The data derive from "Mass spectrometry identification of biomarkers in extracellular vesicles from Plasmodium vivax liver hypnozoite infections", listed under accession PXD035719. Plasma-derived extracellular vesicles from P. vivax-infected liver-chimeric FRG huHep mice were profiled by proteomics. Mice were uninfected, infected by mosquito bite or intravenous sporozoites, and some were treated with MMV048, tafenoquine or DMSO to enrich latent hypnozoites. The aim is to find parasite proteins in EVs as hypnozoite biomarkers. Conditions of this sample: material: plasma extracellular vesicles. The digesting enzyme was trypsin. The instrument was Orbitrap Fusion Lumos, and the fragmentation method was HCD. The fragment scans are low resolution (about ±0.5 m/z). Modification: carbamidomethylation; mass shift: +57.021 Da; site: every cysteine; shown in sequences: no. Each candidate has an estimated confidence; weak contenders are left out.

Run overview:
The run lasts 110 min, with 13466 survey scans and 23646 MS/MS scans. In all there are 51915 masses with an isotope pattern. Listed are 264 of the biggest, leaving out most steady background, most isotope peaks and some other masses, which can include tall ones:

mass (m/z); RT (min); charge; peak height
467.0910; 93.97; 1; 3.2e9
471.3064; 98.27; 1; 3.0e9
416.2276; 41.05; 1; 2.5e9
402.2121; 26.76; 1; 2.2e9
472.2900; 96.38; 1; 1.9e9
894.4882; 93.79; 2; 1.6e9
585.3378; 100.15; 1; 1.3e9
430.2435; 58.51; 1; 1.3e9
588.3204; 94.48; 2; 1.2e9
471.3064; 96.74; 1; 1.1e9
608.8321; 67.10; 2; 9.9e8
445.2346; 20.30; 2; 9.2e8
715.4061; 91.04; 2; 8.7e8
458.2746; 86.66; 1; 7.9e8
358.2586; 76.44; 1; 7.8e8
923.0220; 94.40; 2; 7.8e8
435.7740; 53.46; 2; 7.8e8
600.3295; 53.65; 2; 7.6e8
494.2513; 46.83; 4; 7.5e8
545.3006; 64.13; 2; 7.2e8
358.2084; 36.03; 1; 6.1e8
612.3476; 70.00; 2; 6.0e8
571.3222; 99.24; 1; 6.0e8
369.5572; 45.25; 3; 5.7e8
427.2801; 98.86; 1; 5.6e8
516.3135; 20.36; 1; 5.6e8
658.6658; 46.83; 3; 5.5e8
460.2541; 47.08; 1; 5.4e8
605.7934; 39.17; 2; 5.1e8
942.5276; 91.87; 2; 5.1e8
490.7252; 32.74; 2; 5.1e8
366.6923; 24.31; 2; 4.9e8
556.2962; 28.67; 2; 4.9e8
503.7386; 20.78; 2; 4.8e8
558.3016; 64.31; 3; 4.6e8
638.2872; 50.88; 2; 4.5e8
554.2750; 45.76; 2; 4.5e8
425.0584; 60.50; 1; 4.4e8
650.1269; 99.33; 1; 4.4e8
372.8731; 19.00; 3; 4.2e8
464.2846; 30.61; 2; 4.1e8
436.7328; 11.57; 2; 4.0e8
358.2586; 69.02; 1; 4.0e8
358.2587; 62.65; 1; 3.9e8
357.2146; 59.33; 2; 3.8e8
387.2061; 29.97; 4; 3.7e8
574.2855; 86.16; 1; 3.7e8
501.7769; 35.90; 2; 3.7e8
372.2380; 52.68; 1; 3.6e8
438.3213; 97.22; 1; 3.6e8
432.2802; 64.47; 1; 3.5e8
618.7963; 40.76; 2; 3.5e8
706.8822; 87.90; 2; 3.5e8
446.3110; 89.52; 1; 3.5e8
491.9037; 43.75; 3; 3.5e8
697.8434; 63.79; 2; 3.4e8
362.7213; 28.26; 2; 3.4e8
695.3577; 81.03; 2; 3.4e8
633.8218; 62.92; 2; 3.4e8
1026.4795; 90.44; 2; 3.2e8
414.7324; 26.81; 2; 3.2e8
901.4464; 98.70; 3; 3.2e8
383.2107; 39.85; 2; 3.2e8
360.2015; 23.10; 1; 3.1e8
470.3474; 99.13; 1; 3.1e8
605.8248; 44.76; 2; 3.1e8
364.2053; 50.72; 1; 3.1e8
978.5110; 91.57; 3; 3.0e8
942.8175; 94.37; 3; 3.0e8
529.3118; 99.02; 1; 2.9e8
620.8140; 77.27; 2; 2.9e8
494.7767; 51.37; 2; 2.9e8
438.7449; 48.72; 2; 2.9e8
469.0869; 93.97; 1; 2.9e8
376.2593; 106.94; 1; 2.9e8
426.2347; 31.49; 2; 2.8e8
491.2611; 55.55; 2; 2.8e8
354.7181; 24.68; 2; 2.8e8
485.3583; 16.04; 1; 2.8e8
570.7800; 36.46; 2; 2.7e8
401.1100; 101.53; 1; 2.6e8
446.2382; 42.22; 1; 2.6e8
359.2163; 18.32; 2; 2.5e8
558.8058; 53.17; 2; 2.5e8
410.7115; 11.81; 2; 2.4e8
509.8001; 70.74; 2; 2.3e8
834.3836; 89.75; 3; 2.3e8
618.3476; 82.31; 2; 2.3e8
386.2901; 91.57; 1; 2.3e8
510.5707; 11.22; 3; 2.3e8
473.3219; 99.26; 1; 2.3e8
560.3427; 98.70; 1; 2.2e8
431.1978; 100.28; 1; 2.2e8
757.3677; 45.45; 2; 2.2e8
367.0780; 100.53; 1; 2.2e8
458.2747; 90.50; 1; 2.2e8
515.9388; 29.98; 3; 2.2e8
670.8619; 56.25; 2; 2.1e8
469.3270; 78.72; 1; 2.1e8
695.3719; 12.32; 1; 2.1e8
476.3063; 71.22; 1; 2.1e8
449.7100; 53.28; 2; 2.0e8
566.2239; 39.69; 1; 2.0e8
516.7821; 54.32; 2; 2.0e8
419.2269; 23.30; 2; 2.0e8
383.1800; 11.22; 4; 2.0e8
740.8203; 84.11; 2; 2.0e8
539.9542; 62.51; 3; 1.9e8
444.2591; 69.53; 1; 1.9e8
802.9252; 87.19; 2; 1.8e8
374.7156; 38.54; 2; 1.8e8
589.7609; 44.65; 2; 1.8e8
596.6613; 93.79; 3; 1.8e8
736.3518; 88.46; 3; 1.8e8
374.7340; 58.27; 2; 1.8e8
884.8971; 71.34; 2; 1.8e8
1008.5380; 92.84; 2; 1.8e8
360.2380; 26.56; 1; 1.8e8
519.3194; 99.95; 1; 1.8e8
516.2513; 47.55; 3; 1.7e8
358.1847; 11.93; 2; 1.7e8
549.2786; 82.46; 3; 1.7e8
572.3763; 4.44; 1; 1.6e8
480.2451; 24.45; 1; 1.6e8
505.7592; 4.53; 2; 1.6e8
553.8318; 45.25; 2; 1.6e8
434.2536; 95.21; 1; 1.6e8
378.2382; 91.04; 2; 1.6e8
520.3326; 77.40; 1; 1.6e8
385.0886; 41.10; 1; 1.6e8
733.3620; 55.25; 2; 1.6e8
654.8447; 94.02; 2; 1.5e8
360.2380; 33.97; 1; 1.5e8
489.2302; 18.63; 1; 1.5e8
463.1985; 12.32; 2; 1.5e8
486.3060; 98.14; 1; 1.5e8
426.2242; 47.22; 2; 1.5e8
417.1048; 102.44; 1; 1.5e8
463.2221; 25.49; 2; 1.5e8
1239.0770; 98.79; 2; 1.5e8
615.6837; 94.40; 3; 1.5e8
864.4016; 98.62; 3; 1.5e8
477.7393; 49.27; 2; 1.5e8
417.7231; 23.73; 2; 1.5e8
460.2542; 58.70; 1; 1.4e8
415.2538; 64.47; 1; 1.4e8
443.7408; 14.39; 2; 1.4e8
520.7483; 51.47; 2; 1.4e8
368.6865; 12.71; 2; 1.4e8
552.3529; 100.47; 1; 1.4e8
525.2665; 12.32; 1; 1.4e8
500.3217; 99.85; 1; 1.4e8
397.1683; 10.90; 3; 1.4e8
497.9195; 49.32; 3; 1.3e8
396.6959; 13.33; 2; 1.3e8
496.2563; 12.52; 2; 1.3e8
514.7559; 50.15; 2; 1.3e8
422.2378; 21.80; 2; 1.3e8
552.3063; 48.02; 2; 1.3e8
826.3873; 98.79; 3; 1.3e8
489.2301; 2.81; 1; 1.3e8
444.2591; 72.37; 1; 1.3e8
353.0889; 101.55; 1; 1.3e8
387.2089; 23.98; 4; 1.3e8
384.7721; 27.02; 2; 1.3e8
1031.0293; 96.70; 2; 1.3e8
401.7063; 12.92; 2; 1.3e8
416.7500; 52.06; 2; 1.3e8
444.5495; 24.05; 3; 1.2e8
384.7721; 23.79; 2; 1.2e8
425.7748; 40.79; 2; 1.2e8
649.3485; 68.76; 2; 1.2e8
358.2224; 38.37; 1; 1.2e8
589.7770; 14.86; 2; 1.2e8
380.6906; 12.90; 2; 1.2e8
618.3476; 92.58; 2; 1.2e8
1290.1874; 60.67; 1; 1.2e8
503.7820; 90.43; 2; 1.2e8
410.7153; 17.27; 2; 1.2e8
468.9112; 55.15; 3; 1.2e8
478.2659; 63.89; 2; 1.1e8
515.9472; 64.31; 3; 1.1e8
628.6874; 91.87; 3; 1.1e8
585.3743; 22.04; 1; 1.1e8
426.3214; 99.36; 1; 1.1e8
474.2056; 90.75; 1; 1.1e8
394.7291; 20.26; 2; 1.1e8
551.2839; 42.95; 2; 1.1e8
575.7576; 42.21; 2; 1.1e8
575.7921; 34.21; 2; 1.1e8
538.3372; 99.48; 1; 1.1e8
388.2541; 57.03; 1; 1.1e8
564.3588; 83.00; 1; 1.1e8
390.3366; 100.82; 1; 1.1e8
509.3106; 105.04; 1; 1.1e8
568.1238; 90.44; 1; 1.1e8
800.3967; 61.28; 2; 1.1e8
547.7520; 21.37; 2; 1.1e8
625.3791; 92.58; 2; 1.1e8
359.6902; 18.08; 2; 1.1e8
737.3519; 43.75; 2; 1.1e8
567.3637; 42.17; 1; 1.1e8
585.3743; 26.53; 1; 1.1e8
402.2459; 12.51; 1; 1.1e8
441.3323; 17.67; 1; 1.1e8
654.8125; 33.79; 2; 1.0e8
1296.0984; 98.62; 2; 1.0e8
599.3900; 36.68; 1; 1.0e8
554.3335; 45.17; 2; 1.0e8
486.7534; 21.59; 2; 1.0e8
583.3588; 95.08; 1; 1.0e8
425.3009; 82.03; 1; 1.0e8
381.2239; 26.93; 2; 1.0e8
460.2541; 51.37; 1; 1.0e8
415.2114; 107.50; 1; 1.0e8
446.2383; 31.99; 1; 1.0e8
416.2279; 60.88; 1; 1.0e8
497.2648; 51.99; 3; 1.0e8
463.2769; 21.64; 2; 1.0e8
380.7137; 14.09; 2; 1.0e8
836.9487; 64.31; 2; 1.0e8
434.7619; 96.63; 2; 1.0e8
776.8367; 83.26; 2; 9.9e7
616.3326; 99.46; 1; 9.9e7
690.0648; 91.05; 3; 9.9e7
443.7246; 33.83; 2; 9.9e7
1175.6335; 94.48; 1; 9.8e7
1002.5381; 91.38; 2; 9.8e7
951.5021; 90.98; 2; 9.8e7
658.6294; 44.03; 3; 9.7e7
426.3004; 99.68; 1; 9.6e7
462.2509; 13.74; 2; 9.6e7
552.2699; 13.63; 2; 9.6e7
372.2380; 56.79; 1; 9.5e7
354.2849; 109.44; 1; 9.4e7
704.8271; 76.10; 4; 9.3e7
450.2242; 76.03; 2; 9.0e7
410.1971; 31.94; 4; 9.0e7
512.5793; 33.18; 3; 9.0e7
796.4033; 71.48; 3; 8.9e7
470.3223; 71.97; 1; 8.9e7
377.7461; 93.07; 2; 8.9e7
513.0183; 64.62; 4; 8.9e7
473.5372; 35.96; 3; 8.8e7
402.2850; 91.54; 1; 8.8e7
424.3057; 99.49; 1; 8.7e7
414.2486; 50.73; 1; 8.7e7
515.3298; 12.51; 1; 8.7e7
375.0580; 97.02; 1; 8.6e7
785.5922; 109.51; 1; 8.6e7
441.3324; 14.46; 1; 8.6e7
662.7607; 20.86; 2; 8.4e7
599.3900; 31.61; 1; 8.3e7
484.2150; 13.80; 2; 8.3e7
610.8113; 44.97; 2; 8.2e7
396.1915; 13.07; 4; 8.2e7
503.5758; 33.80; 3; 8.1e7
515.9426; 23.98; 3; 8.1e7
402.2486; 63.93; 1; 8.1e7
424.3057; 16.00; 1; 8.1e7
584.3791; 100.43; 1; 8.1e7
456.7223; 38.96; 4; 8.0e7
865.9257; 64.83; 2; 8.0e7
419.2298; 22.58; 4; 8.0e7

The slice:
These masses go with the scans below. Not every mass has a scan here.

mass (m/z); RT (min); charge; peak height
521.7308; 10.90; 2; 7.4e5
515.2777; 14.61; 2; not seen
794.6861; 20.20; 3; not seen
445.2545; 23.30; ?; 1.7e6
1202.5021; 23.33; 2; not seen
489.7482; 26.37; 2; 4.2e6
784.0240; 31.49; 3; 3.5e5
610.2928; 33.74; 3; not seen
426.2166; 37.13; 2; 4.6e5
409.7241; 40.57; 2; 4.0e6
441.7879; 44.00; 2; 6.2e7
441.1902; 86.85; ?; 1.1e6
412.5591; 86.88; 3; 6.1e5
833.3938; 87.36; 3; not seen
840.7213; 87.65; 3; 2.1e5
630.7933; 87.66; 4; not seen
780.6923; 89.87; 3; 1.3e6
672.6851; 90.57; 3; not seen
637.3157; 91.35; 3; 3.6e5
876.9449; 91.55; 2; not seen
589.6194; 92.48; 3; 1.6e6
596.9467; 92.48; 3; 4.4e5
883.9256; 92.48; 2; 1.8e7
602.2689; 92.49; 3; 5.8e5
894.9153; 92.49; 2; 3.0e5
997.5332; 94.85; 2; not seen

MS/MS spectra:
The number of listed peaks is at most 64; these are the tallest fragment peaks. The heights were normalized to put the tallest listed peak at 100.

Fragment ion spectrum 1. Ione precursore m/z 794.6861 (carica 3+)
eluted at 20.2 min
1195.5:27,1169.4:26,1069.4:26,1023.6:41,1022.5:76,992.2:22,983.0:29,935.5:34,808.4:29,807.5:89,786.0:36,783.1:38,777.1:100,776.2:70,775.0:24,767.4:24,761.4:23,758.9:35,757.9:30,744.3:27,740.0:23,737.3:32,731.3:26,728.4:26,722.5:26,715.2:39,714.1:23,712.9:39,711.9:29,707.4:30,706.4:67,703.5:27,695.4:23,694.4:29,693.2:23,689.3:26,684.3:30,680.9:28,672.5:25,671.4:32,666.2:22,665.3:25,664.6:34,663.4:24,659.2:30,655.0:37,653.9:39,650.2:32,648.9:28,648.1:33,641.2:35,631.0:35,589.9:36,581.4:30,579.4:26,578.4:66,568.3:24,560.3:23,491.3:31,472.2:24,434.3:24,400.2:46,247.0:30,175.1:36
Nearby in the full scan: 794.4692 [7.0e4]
Putative peptide: unidentified

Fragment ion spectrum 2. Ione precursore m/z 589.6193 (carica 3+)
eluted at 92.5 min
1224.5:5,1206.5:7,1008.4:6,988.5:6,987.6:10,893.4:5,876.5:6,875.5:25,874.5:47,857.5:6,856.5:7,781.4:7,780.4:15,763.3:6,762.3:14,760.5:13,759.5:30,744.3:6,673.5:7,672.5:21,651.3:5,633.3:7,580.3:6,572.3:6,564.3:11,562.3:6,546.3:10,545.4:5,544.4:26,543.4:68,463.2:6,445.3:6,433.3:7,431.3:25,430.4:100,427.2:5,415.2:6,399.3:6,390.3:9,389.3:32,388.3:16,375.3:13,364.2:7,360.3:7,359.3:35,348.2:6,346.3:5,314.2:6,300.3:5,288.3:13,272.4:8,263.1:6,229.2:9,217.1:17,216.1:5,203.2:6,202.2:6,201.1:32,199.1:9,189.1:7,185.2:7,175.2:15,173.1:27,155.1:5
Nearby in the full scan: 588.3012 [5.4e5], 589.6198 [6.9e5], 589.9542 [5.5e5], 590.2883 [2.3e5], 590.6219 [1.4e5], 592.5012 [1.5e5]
Putative peptide: AEFDTSEIDSEIAALR (prob. 99%)
Ions assigned: 173.1 is a2; 175.2 is y1; 201.1 is b2; 272.4 is y5++; 288.3 is y2; 348.2 is b3; 359.3 is y3; 360.3 is y3 M+1; 430.4 is y4; 431.3 is y4 M+1; 445.3 is b4-H2O; 463.2 is b4; 543.4 is y5; 544.4 is y5 M+1; 546.3 is b5-H2O; 564.3 is b5; 633.3 is b6-H2O; 651.3 is b6; 672.5 is y6; 673.5 is y6 M+1; 759.5 is y7; 760.5 is y7 M+1; 762.3 is b7-H2O; 763.3 is b7-H2O M+1; 780.4 is b7; 781.4 is b7 M+1; 856.5 is y8-H2O; 874.5 is y8; 875.5 is y8 M+1; 893.4 is b8; 987.6 is y9; 988.5 is y9 M+1; 1008.4 is b9; 1206.5 is b11-H2O; 1224.5 is b11

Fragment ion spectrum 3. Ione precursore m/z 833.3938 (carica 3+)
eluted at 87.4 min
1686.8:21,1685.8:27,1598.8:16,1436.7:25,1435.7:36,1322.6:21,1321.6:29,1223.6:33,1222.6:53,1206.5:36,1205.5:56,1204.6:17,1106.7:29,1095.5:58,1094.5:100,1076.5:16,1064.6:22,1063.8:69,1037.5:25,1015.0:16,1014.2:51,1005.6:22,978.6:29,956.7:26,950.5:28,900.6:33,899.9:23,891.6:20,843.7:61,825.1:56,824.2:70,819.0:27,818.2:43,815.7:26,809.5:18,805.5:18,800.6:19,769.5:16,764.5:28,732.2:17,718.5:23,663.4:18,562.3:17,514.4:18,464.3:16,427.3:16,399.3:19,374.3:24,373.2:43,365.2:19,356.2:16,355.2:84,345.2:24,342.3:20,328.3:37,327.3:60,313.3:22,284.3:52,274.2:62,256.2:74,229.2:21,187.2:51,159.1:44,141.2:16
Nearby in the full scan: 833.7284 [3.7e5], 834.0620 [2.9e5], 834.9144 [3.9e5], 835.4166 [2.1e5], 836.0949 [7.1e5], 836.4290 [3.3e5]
Putative peptide: ADSVVDLLSYNVQGSGETTYDHK (prob. 99%)
Ions assigned: 159.1 is a2; 187.2 is b2; 256.2 is b3-H2O; 274.2 is b3; 284.3 is y2; 345.2 is a4; 355.2 is b4-H2O; 356.2 is b4-H2O M+1; 373.2 is b4; 399.3 is y3; 562.3 is y4; 663.4 is y5; 718.5 is y13++; 764.5 is y6; 843.7 is y15++; 899.9 is y16++; 900.6 is b9; 950.5 is y8; 956.7 is y17++; 1014.2 is y18++; 1037.5 is y9; 1063.8 is y19++; 1076.5 is y10-H2O; 1094.5 is y10; 1095.5 is y10 M+1; 1204.6 is y11-H2O; 1222.6 is y11; 1223.6 is y11 M+1; 1321.6 is y12; 1322.6 is y12 M+1; 1435.7 is y13; 1436.7 is y13 M+1; 1598.8 is y14; 1685.8 is y15; 1686.8 is y15 M+1

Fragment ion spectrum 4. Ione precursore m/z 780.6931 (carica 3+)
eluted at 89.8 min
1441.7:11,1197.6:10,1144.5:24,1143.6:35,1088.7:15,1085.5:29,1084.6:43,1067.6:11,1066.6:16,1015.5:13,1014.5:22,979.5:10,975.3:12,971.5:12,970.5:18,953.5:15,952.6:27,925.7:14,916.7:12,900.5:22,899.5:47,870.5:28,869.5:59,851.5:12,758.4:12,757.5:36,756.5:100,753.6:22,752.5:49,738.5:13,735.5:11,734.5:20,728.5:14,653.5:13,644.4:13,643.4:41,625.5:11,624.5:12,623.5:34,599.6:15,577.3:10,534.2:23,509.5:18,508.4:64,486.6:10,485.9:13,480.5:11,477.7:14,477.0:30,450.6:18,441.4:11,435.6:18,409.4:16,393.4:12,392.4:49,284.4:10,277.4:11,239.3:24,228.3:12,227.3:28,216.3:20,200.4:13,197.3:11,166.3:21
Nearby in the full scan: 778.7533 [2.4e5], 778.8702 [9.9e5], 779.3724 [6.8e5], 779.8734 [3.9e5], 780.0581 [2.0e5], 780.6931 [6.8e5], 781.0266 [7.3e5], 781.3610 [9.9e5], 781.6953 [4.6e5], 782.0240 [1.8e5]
Putative peptide: THSDSDILTNIEDPSSHVPEF (prob. 99%)
Ions assigned: 166.3 is y1; 239.3 is b2; 392.4 is y3; 393.4 is y3 M+1; 435.6 is b8++; 441.4 is b4; 450.6 is y8++; 485.9 is b9++; 599.6 is b11++; 643.4 is b6; 644.4 is b6 M+1; 738.5 is b7-H2O; 756.5 is b7; 757.5 is b7 M+1; 851.5 is b8-H2O; 869.5 is b8; 870.5 is b8 M+1; 899.5 is y8; 900.5 is y8 M+1; 916.7 is b17-H2O++; 925.7 is b17++; 952.6 is b9-H2O; 953.5 is b9-H2O M+1; 970.5 is b9; 971.5 is b9 M+1; 975.3 is b18++; 1014.5 is y9; 1015.5 is y9 M+1; 1066.6 is b10-H2O; 1067.6 is b10-H2O M+1; 1084.6 is b10; 1085.5 is b10 M+1; 1143.6 is y10; 1144.5 is y10 M+1; 1197.6 is b11; 1441.7 is b13

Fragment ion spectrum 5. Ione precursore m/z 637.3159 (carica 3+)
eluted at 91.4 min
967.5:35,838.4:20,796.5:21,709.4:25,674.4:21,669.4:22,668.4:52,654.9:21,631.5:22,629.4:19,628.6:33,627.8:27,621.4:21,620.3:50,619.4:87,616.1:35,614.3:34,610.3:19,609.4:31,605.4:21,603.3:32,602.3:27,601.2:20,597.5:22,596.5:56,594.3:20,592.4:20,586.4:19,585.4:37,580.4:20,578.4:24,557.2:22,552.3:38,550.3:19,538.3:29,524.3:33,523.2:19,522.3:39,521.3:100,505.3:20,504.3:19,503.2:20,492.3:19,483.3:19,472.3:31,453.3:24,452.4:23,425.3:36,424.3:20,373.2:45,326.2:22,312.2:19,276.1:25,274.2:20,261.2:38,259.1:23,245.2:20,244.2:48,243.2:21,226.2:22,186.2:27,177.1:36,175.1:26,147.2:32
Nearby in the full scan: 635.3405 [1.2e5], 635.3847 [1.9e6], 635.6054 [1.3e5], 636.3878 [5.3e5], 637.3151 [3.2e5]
Putative peptide: SPNSPIIEEFQFPYNK (prob. 99%)
Ions assigned: 147.2 is y1; 243.2 is y2-H2O; 261.2 is y2; 424.3 is y3; 472.3 is y7++; 483.3 is b5; 521.3 is y4; 522.3 is y4 M+1; 578.4 is b6-H2O; 592.4 is y9-H2O++; 596.5 is b6; 597.5 is b6 M+1; 601.2 is y9++; 631.5 is prec-H2O+++; 668.4 is y5; 669.4 is y5 M+1; 709.4 is b7; 796.5 is y6; 838.4 is b8; 967.5 is b9

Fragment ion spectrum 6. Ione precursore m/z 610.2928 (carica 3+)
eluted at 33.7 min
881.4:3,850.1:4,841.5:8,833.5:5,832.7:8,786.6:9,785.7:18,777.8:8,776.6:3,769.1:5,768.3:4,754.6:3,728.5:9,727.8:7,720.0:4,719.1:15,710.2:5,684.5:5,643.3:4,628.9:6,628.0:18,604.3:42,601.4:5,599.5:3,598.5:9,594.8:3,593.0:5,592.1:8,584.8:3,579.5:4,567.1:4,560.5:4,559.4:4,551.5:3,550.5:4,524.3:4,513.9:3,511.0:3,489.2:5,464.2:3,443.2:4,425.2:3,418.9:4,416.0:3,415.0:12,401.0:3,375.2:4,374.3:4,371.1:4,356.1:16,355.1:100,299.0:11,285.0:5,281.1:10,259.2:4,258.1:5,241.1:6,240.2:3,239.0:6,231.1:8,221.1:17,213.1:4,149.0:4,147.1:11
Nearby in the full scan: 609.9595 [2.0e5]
Putative peptide: CKCFLRLSMDGSPTR selected as M+1 (prob. 25%)
Ions assigned: 258.1 is y2-H2O; 299.0 is b4++; 355.1 is b5++; 604.3 is prec-H2O+++; 728.5 is b12++

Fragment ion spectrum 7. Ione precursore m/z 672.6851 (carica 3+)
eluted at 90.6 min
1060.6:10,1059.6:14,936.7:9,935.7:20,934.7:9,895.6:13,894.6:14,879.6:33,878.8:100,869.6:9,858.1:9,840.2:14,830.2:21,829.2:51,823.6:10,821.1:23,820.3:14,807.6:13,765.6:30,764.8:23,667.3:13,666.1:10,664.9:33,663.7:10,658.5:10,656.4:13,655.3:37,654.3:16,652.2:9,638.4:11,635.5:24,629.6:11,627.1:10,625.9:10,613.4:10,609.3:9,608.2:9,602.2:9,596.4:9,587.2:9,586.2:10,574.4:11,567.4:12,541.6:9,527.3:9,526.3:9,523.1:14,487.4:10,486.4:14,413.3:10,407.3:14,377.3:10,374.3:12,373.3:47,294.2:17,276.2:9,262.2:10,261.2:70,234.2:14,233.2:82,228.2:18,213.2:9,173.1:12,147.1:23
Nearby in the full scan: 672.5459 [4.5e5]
Putative peptide: no peptide assigned

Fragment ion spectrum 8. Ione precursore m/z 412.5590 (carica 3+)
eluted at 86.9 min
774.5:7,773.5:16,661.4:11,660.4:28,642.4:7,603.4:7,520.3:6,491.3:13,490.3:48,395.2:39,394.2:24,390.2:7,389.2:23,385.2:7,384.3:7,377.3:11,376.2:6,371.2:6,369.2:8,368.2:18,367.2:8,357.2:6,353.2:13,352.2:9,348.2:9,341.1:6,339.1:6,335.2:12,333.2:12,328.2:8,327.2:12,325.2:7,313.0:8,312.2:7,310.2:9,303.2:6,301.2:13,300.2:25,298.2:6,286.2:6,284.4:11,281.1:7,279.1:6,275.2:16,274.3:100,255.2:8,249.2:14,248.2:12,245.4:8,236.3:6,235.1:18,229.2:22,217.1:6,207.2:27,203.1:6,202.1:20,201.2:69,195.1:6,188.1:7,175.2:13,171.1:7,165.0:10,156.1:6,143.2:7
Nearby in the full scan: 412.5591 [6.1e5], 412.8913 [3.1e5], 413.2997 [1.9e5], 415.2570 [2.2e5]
Putative peptide: DIAYLGITDVR (prob. 99%)
Ions assigned: 175.2 is y1; 195.1 is y3++; 201.2 is a2; 229.2 is b2; 274.3 is y2; 300.2 is b3; 371.2 is y3-H2O; 389.2 is y3; 390.2 is y3 M+1; 490.3 is y4; 491.3 is y4 M+1; 603.4 is y5; 642.4 is y6-H2O; 660.4 is y6; 661.4 is y6 M+1; 773.5 is y7; 774.5 is y7 M+1

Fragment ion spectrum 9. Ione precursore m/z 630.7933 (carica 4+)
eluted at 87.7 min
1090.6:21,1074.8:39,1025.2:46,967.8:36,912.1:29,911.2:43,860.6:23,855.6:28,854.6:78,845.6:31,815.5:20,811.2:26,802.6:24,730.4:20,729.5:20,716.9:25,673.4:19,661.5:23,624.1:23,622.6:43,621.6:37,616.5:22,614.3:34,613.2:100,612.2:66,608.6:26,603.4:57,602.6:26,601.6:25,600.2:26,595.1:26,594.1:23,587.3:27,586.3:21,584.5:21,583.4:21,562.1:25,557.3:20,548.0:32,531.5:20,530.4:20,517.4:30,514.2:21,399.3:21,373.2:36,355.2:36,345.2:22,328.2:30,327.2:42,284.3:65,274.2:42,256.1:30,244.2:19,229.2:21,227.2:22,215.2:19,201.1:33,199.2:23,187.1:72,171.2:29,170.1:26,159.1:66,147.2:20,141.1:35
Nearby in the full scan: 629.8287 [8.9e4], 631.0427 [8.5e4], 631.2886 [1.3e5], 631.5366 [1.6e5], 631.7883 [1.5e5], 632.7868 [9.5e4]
Compared with scan 3, the neutral mass is about 21.98 Da heavier. Shared peaks include that scan's b2, b3, b4, y2, y3 and y4. Moved by the same mass, divided by the ion's charge: that scan's y13++ to 729.5, y15++ to 854.6, y16++ to 911.2, y17++ to 967.8, y18++ to 1025.2.
Putative peptide: ADSVVDLLSYNVQGSGETTYDHK plus a sodium ion in place of a proton (+21.982 Da), site not determined (prob. 90%)
Ions assigned: 147.2 is y1; 159.1 is a2; 187.1 is b2; 256.1 is b3-H2O; 274.2 is b3; 284.3 is y2; 345.2 is a4; 355.2 is b4-H2O; 373.2 is b4; 399.3 is y3; 530.4 is y9++; 562.1 is y4; 587.3 is b6; 622.6 is y11++; 716.9 is y19+++; 729.5 is y13++; 854.6 is y15++; 911.2 is y16++; 967.8 is y17++; 1025.2 is y18++; 1074.8 is y19++

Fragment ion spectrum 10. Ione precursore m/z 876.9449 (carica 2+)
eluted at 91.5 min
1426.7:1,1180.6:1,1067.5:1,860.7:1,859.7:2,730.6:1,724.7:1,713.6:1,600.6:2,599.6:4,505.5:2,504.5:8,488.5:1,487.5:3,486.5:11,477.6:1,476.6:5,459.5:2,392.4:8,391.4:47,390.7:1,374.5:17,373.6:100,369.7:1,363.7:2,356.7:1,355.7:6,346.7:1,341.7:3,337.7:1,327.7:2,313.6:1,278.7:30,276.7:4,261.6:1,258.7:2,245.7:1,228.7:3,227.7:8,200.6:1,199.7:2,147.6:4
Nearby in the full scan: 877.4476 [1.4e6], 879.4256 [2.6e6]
Putative peptide: NLVFVIDISGSM(+15.99)EGQK (prob. 90%)
Ions assigned: 476.6 is y9++

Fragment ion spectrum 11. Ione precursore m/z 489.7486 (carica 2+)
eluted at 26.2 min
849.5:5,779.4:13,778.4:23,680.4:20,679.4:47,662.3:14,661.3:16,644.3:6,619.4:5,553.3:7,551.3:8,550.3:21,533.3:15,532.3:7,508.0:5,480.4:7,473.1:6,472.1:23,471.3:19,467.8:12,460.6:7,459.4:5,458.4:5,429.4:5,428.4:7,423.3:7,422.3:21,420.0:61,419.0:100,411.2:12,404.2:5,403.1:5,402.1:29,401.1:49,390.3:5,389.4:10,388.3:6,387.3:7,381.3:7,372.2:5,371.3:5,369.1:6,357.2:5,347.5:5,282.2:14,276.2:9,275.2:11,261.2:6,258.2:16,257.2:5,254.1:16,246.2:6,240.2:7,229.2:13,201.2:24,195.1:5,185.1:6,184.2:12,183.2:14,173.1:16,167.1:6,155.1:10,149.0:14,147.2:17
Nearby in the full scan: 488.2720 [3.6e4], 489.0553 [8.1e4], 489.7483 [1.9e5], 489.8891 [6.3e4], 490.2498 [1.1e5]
Putative peptide: EAVEQFQK (prob. 99%)
Ions assigned: 147.2 is y1; 173.1 is a2; 183.2 is b2-H2O; 201.2 is b2; 257.2 is y2-H2O; 258.2 is y2-NH3; 275.2 is y2; 282.2 is b3-H2O; 411.2 is b4-H2O; 422.3 is y3; 423.3 is y3 M+1; 532.3 is y4-H2O; 533.3 is y4-NH3; 550.3 is y4; 551.3 is y4 M+1; 661.3 is y5-H2O; 679.4 is y5; 680.4 is y5 M+1; 778.4 is y6; 779.4 is y6 M+1; 849.5 is y7

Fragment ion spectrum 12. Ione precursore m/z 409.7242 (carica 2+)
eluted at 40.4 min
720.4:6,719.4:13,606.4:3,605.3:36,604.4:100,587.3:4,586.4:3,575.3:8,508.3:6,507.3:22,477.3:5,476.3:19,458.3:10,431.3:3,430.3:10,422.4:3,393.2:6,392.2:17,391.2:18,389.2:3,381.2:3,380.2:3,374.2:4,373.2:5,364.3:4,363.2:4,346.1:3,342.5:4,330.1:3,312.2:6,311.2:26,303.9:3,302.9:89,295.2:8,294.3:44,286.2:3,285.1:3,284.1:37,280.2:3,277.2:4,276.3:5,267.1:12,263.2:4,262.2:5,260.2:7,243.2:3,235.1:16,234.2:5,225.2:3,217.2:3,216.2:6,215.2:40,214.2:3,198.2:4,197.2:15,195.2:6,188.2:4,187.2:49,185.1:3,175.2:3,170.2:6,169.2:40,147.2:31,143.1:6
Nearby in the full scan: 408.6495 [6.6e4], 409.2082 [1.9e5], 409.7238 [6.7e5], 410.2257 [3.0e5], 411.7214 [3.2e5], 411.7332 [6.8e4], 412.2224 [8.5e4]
Putative peptide: VDPVNFK (prob. 80%)
Ions assigned: 147.2 is y1; 187.2 is a2; 197.2 is b2-H2O; 215.2 is b2; 276.3 is y2-H2O; 284.1 is a3; 294.3 is y2; 302.9 is y5++; 312.2 is b3; 391.2 is y3-NH3; 507.3 is y4; 587.3 is y5-NH3; 604.4 is y5; 605.3 is y5 M+1; 719.4 is y6; 720.4 is y6 M+1

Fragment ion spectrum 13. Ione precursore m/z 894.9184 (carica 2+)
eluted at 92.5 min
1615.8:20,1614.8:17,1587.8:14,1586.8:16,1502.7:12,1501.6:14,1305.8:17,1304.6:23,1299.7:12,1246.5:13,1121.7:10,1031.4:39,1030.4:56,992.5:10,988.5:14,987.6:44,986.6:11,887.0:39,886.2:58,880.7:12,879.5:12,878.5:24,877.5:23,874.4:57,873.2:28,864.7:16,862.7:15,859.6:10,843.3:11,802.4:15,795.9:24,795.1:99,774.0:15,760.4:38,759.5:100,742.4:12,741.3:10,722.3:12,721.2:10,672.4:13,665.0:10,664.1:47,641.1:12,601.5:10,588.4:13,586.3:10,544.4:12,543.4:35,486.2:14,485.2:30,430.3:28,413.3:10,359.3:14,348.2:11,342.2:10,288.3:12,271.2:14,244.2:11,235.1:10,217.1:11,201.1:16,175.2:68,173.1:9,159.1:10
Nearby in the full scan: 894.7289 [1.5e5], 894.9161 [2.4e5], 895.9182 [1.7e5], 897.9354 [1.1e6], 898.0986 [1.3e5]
Compared with scan 2, the neutral mass is about 21.99 Da heavier. Shared peaks include scan 2's y2, y3, y4, y5, y6, y7, y8 and y9. Shifted by that mass: scan 2's b4 to 485.2, b5 to 586.3, b7 to 802.4, b9 to 1030.4, b11 to 1246.5.
Putative peptide: AEFDTSEIDSEIAALR + a sodium ion in place of a proton (+21.982 Da) (site open) (prob. 90%)
Ions assigned: 173.1 is a2; 175.2 is y1; 201.1 is b2; 271.2 is y2-NH3; 288.3 is y2; 342.2 is y3-NH3; 348.2 is b3; 359.3 is y3; 413.3 is y4-NH3; 430.3 is y4; 485.2 is b4; 543.4 is y5; 544.4 is y5 M+1; 586.3 is b5; 672.4 is y6; 742.4 is y7-NH3; 759.5 is y7; 760.4 is y7 M+1; 795.1 is y14++; 802.4 is b7; 859.6 is y15++; 874.4 is y8; 886.2 is prec-H2O++; 987.6 is y9; 988.5 is y9 M+1; 1030.4 is b9; 1031.4 is b9 M+1; 1246.5 is b11; 1304.6 is y12; 1305.8 is y12 M+1; 1501.6 is b14; 1502.7 is b14 M+1; 1586.8 is a15; 1614.8 is b15; 1615.8 is b15 M+1

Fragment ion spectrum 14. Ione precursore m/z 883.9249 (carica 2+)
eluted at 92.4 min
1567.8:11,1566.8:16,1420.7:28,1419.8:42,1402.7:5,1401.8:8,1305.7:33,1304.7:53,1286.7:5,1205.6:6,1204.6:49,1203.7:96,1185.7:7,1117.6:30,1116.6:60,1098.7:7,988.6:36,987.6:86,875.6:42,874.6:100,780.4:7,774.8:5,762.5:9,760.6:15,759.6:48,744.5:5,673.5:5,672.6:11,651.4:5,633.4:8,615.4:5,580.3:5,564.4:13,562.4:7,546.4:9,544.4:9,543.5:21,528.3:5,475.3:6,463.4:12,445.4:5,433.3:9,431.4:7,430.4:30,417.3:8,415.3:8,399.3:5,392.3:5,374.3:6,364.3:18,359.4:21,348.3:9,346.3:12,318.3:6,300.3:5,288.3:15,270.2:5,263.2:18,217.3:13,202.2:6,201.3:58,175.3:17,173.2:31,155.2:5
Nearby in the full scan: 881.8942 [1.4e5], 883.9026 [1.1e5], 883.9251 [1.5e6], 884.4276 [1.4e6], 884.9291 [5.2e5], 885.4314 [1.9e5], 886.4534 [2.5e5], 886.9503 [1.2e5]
The same neutral mass as scan 2, at another charge and at about the same time. The peaks in common include scan 2's y2, y3, y4, y5, y6, y7, y8 and y9.
Putative peptide: AEFDTSEIDSEIAALR (prob. 99%)
Ions assigned: 173.2 is a2; 175.3 is y1; 201.3 is b2; 270.2 is y2-H2O; 288.3 is y2; 348.3 is b3; 359.4 is y3; 430.4 is y4; 431.4 is y4 M+1; 445.4 is b4-H2O; 463.4 is b4; 543.5 is y5; 544.4 is y5 M+1; 546.4 is b5-H2O; 564.4 is b5; 633.4 is b6-H2O; 651.4 is b6; 672.6 is y6; 673.5 is y6 M+1; 759.6 is y7; 760.6 is y7 M+1; 762.5 is b7-H2O; 780.4 is b7; 874.6 is y8; 987.6 is y9; 988.6 is y9 M+1; 1098.7 is y10-H2O; 1116.6 is y10; 1117.6 is y10 M+1; 1185.7 is y11-H2O; 1203.7 is y11; 1204.6 is y11 M+1; 1286.7 is y12-H2O; 1304.7 is y12; 1305.7 is y12 M+1; 1401.8 is y13-H2O; 1419.8 is y13; 1420.7 is y13 M+1; 1566.8 is y14; 1567.8 is y14 M+1

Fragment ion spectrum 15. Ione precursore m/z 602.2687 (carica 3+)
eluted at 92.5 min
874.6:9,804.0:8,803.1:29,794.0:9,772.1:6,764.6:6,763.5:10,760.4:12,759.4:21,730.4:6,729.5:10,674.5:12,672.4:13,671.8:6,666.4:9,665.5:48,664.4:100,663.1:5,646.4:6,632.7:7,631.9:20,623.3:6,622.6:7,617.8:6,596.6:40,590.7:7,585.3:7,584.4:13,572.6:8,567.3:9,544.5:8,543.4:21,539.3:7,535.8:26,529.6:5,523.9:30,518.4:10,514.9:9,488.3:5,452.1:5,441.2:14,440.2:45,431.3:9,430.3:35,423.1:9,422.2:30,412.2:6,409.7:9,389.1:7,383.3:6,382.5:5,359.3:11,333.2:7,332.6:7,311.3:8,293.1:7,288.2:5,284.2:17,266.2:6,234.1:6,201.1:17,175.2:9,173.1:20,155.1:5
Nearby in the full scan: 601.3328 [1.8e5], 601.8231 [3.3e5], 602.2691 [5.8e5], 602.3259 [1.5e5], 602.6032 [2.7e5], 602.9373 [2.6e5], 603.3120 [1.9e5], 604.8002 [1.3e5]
Compared with scan 2, the neutral mass is about 37.95 Da heavier. Shared peaks include that scan's y1, y2, y3, y4, y5, y6, y7 and y8.
Putative peptide: AEFDTSEIDSEIAALR with a calcium ion in place of two protons (+37.947 Da) (unlocalised) (prob. 90%)
Ions assigned: 173.1 is a2; 175.2 is y1; 201.1 is b2; 288.2 is y2; 359.3 is y3; 409.7 is b7++; 430.3 is y4; 431.3 is y4 M+1; 514.9 is b9-H2O++; 523.9 is b9++; 543.4 is y5; 544.5 is y5 M+1; 567.3 is b10++; 596.6 is prec-H2O+++; 631.9 is b11++; 671.8 is y12++; 672.4 is y6; 729.5 is y13++; 759.4 is y7; 760.4 is y7 M+1; 794.0 is y14-H2O++; 803.1 is y14++; 874.6 is y8

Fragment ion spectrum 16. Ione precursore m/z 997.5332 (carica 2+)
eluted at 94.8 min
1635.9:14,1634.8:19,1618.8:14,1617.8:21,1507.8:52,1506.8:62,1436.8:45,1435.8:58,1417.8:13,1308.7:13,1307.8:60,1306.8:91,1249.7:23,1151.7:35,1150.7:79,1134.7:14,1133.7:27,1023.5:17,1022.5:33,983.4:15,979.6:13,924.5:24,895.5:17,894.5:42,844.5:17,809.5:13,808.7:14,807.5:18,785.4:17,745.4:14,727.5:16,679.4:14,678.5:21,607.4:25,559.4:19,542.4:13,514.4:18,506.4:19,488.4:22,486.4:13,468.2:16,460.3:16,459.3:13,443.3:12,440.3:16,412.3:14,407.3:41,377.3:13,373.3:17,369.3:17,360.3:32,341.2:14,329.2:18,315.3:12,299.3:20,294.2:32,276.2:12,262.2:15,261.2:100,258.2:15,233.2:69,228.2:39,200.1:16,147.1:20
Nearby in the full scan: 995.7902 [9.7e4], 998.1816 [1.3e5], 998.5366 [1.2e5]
Putative peptide: FLVQAEGVQQSEATVLFK (prob. 99%)
Ions assigned: 147.1 is y1; 233.2 is a2; 261.2 is b2; 276.2 is y2-H2O; 294.2 is y2; 360.3 is b3; 407.3 is y3; 460.3 is a4; 488.4 is b4; 506.4 is y4; 542.4 is b5-NH3; 559.4 is b5; 607.4 is y5; 678.5 is y6; 727.5 is b7-H2O; 745.4 is b7; 807.5 is y7; 844.5 is b8; 894.5 is y8; 895.5 is y8 M+1; 1022.5 is y9; 1023.5 is y9 M+1; 1133.7 is y10-NH3; 1134.7 is y10-NH3 M+1; 1150.7 is y10; 1151.7 is y10 M+1; 1249.7 is y11; 1306.8 is y12; 1307.8 is y12 M+1; 1417.8 is y13-H2O; 1435.8 is y13; 1436.8 is y13 M+1; 1506.8 is y14; 1507.8 is y14 M+1; 1617.8 is y15-NH3; 1618.8 is y15-NH3 M+1; 1634.8 is y15; 1635.9 is y15 M+1

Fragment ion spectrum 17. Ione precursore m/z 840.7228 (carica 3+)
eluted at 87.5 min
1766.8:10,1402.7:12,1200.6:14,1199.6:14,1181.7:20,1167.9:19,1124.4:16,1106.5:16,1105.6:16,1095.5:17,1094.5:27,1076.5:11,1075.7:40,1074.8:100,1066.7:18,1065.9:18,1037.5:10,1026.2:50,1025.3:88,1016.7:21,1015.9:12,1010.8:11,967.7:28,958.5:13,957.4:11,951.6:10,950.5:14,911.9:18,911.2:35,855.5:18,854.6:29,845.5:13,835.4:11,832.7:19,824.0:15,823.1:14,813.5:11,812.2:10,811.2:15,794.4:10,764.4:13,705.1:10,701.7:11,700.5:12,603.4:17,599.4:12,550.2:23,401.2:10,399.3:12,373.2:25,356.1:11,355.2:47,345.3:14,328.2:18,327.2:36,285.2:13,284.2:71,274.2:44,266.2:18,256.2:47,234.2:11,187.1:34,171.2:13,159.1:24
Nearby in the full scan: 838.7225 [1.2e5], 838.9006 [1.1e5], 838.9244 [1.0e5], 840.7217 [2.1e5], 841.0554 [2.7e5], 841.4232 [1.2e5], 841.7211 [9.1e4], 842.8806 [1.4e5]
Putative peptide: no peptide assigned

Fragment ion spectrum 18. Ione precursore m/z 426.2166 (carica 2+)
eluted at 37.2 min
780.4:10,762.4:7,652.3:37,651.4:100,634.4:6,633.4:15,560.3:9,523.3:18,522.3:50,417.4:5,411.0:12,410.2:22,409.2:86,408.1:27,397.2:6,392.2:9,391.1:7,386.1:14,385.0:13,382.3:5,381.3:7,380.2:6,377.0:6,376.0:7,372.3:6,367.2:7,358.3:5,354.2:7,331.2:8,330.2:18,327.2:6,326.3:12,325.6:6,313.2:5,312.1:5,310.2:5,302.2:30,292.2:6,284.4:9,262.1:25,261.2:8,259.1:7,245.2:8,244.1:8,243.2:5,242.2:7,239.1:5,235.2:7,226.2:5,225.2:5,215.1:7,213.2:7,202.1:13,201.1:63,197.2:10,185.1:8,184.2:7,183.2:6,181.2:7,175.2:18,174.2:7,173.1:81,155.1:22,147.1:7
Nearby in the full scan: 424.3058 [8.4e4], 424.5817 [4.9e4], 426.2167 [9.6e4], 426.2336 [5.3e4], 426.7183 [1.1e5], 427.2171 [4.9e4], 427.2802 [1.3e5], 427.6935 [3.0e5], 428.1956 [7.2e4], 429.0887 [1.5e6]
Putative peptide: AEEIFSR (prob. 99%)
Ions assigned: 173.1 is a2; 175.2 is y1; 183.2 is b2-H2O; 201.1 is b2; 244.1 is y2-H2O; 262.1 is y2; 302.2 is a3; 312.1 is b3-H2O; 326.3 is y5++; 330.2 is b3; 392.2 is y3-NH3; 409.2 is y3; 410.2 is y3 M+1; 522.3 is y4; 523.3 is y4 M+1; 633.4 is y5-H2O; 651.4 is y5; 652.3 is y5 M+1; 762.4 is y6-H2O; 780.4 is y6

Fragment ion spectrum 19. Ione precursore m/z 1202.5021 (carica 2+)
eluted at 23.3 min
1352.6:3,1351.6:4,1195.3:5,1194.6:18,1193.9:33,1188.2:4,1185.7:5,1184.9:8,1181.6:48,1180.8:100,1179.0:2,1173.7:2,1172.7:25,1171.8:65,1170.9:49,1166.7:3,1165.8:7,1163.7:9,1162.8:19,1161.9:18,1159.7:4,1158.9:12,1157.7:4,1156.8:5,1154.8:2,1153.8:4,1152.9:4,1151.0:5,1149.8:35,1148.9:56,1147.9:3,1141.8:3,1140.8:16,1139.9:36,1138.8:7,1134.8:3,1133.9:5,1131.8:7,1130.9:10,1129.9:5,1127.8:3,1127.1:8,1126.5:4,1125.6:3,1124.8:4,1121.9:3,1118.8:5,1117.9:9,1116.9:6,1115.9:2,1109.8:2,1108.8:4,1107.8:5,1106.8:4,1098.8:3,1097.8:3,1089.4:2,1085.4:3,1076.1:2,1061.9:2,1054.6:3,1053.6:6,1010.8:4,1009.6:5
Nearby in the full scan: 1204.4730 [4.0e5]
Putative peptide: unassigned

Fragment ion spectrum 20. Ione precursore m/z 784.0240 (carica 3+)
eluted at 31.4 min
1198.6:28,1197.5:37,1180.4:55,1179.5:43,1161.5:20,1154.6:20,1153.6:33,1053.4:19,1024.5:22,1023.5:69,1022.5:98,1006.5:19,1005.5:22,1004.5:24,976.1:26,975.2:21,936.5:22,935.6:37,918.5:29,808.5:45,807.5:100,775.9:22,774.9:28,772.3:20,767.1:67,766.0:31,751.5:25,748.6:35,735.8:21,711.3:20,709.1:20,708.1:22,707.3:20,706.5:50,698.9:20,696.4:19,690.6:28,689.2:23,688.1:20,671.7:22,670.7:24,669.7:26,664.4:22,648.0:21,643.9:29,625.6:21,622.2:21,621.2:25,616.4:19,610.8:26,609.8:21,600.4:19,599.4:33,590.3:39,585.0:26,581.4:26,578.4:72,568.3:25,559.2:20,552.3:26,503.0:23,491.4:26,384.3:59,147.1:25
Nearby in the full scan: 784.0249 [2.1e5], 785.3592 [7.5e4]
Putative peptide: APNTPASGANGDGSMSQTQSGSTVK (prob. 99%)
Ions assigned: 147.1 is y1; 384.3 is b4; 491.4 is y5; 552.3 is b6; 578.4 is y6; 590.3 is b14-H2O++; 599.4 is b14++; 696.4 is b8; 706.5 is y7; 707.3 is y7 M+1; 772.3 is b17++; 807.5 is y8; 808.5 is y8 M+1; 918.5 is y9-NH3; 935.6 is y9; 936.5 is y9 M+1; 1004.5 is y10-H2O; 1022.5 is y10; 1023.5 is y10 M+1; 1053.4 is b12 or b23++; 1153.6 is y11; 1154.6 is y11 M+1; 1179.5 is b14-H2O; 1197.5 is b14; 1198.6 is b14 M+1

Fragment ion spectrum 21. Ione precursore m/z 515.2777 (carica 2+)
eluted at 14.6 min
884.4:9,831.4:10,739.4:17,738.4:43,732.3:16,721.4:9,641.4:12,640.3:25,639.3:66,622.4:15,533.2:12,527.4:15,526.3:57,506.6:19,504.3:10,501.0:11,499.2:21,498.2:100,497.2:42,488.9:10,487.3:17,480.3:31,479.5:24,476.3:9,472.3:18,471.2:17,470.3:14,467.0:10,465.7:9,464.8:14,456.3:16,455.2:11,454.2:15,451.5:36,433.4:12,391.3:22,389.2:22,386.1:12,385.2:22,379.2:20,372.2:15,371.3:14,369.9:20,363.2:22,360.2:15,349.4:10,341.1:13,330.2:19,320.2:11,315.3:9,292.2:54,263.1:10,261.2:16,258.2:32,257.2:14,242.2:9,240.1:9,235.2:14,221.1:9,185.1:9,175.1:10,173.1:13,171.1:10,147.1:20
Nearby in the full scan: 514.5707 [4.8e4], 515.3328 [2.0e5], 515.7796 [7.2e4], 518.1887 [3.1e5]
Putative peptide: AGYVLHQNK (prob. 99%)
Ions assigned: 147.1 is y1; 261.2 is y2; 292.2 is b3; 320.2 is y5++; 369.9 is y6++; 372.2 is y3-NH3; 389.2 is y3; 391.3 is b4; 451.5 is y7++; 504.3 is b5; 506.6 is prec-H2O++; 526.3 is y4; 527.4 is y4 M+1; 622.4 is y5-NH3; 639.3 is y5; 640.3 is y5 M+1; 721.4 is y6-NH3; 738.4 is y6; 739.4 is y6 M+1; 884.4 is y7-NH3

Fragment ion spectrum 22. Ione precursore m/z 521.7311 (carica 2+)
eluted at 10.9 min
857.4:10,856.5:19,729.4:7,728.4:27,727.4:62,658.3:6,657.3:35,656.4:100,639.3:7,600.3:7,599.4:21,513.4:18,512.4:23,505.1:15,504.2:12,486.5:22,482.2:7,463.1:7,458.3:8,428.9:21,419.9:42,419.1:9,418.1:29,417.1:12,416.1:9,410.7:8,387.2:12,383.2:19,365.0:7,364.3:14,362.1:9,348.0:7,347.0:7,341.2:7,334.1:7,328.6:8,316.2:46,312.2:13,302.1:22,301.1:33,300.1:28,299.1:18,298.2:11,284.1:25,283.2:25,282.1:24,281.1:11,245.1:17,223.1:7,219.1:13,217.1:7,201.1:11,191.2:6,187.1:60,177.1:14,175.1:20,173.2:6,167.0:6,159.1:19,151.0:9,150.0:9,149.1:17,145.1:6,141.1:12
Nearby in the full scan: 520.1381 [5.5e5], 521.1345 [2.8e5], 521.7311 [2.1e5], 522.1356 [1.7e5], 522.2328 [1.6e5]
Putative peptide: ADEAGSEAHR (prob. 99%)
Ions assigned: 159.1 is a2; 175.1 is y1; 187.1 is b2; 298.2 is b3-H2O; 312.2 is y2; 316.2 is b3; 364.3 is y7++; 383.2 is y3; 387.2 is b4; 419.9 is y8-H2O++; 428.9 is y8++; 486.5 is y9++; 512.4 is y4; 599.4 is y5; 600.3 is y5 M+1; 639.3 is y6-NH3; 656.4 is y6; 657.3 is y6 M+1; 727.4 is y7; 728.4 is y7 M+1; 856.5 is y8; 857.4 is y8 M+1

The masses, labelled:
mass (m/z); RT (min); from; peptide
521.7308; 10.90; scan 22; ADEAGSEAHR
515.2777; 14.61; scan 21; AGYVLHQNK
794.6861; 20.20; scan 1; unknown
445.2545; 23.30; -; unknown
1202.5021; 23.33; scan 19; unknown
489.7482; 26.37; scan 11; EAVEQFQK
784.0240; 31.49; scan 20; APNTPASGANGDGSMSQTQSGSTVK
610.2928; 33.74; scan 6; CKCFLRLSMDGSPTR selected as M+1 (only a guess)
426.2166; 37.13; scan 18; AEEIFSR
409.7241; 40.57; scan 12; VDPVNFK (uncertain)
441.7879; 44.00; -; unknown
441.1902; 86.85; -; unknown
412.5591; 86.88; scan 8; DIAYLGITDVR
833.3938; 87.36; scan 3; ADSVVDLLSYNVQGSGETTYDHK
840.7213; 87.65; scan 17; unknown
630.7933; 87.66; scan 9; ADSVVDLLSYNVQGSGETTYDHK with a sodium ion in place of a proton (+21.982 Da) (unlocalised)
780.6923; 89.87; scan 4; THSDSDILTNIEDPSSHVPEF
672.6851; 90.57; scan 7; unknown
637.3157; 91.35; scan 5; SPNSPIIEEFQFPYNK
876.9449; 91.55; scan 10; NLVFVIDISGSM(+15.99)EGQK
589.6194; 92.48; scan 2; AEFDTSEIDSEIAALR
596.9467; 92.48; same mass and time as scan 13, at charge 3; AEFDTSEIDSEIAALR with a sodium ion in place of a proton (+21.982 Da); the site is not settled
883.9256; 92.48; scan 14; AEFDTSEIDSEIAALR
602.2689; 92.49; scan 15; AEFDTSEIDSEIAALR, carrying a calcium ion in place of two protons (+37.947 Da) at an undetermined site
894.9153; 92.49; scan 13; AEFDTSEIDSEIAALR plus a sodium ion in place of a proton (+21.982 Da), site not determined
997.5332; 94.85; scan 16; FLVQAEGVQQSEATVLFK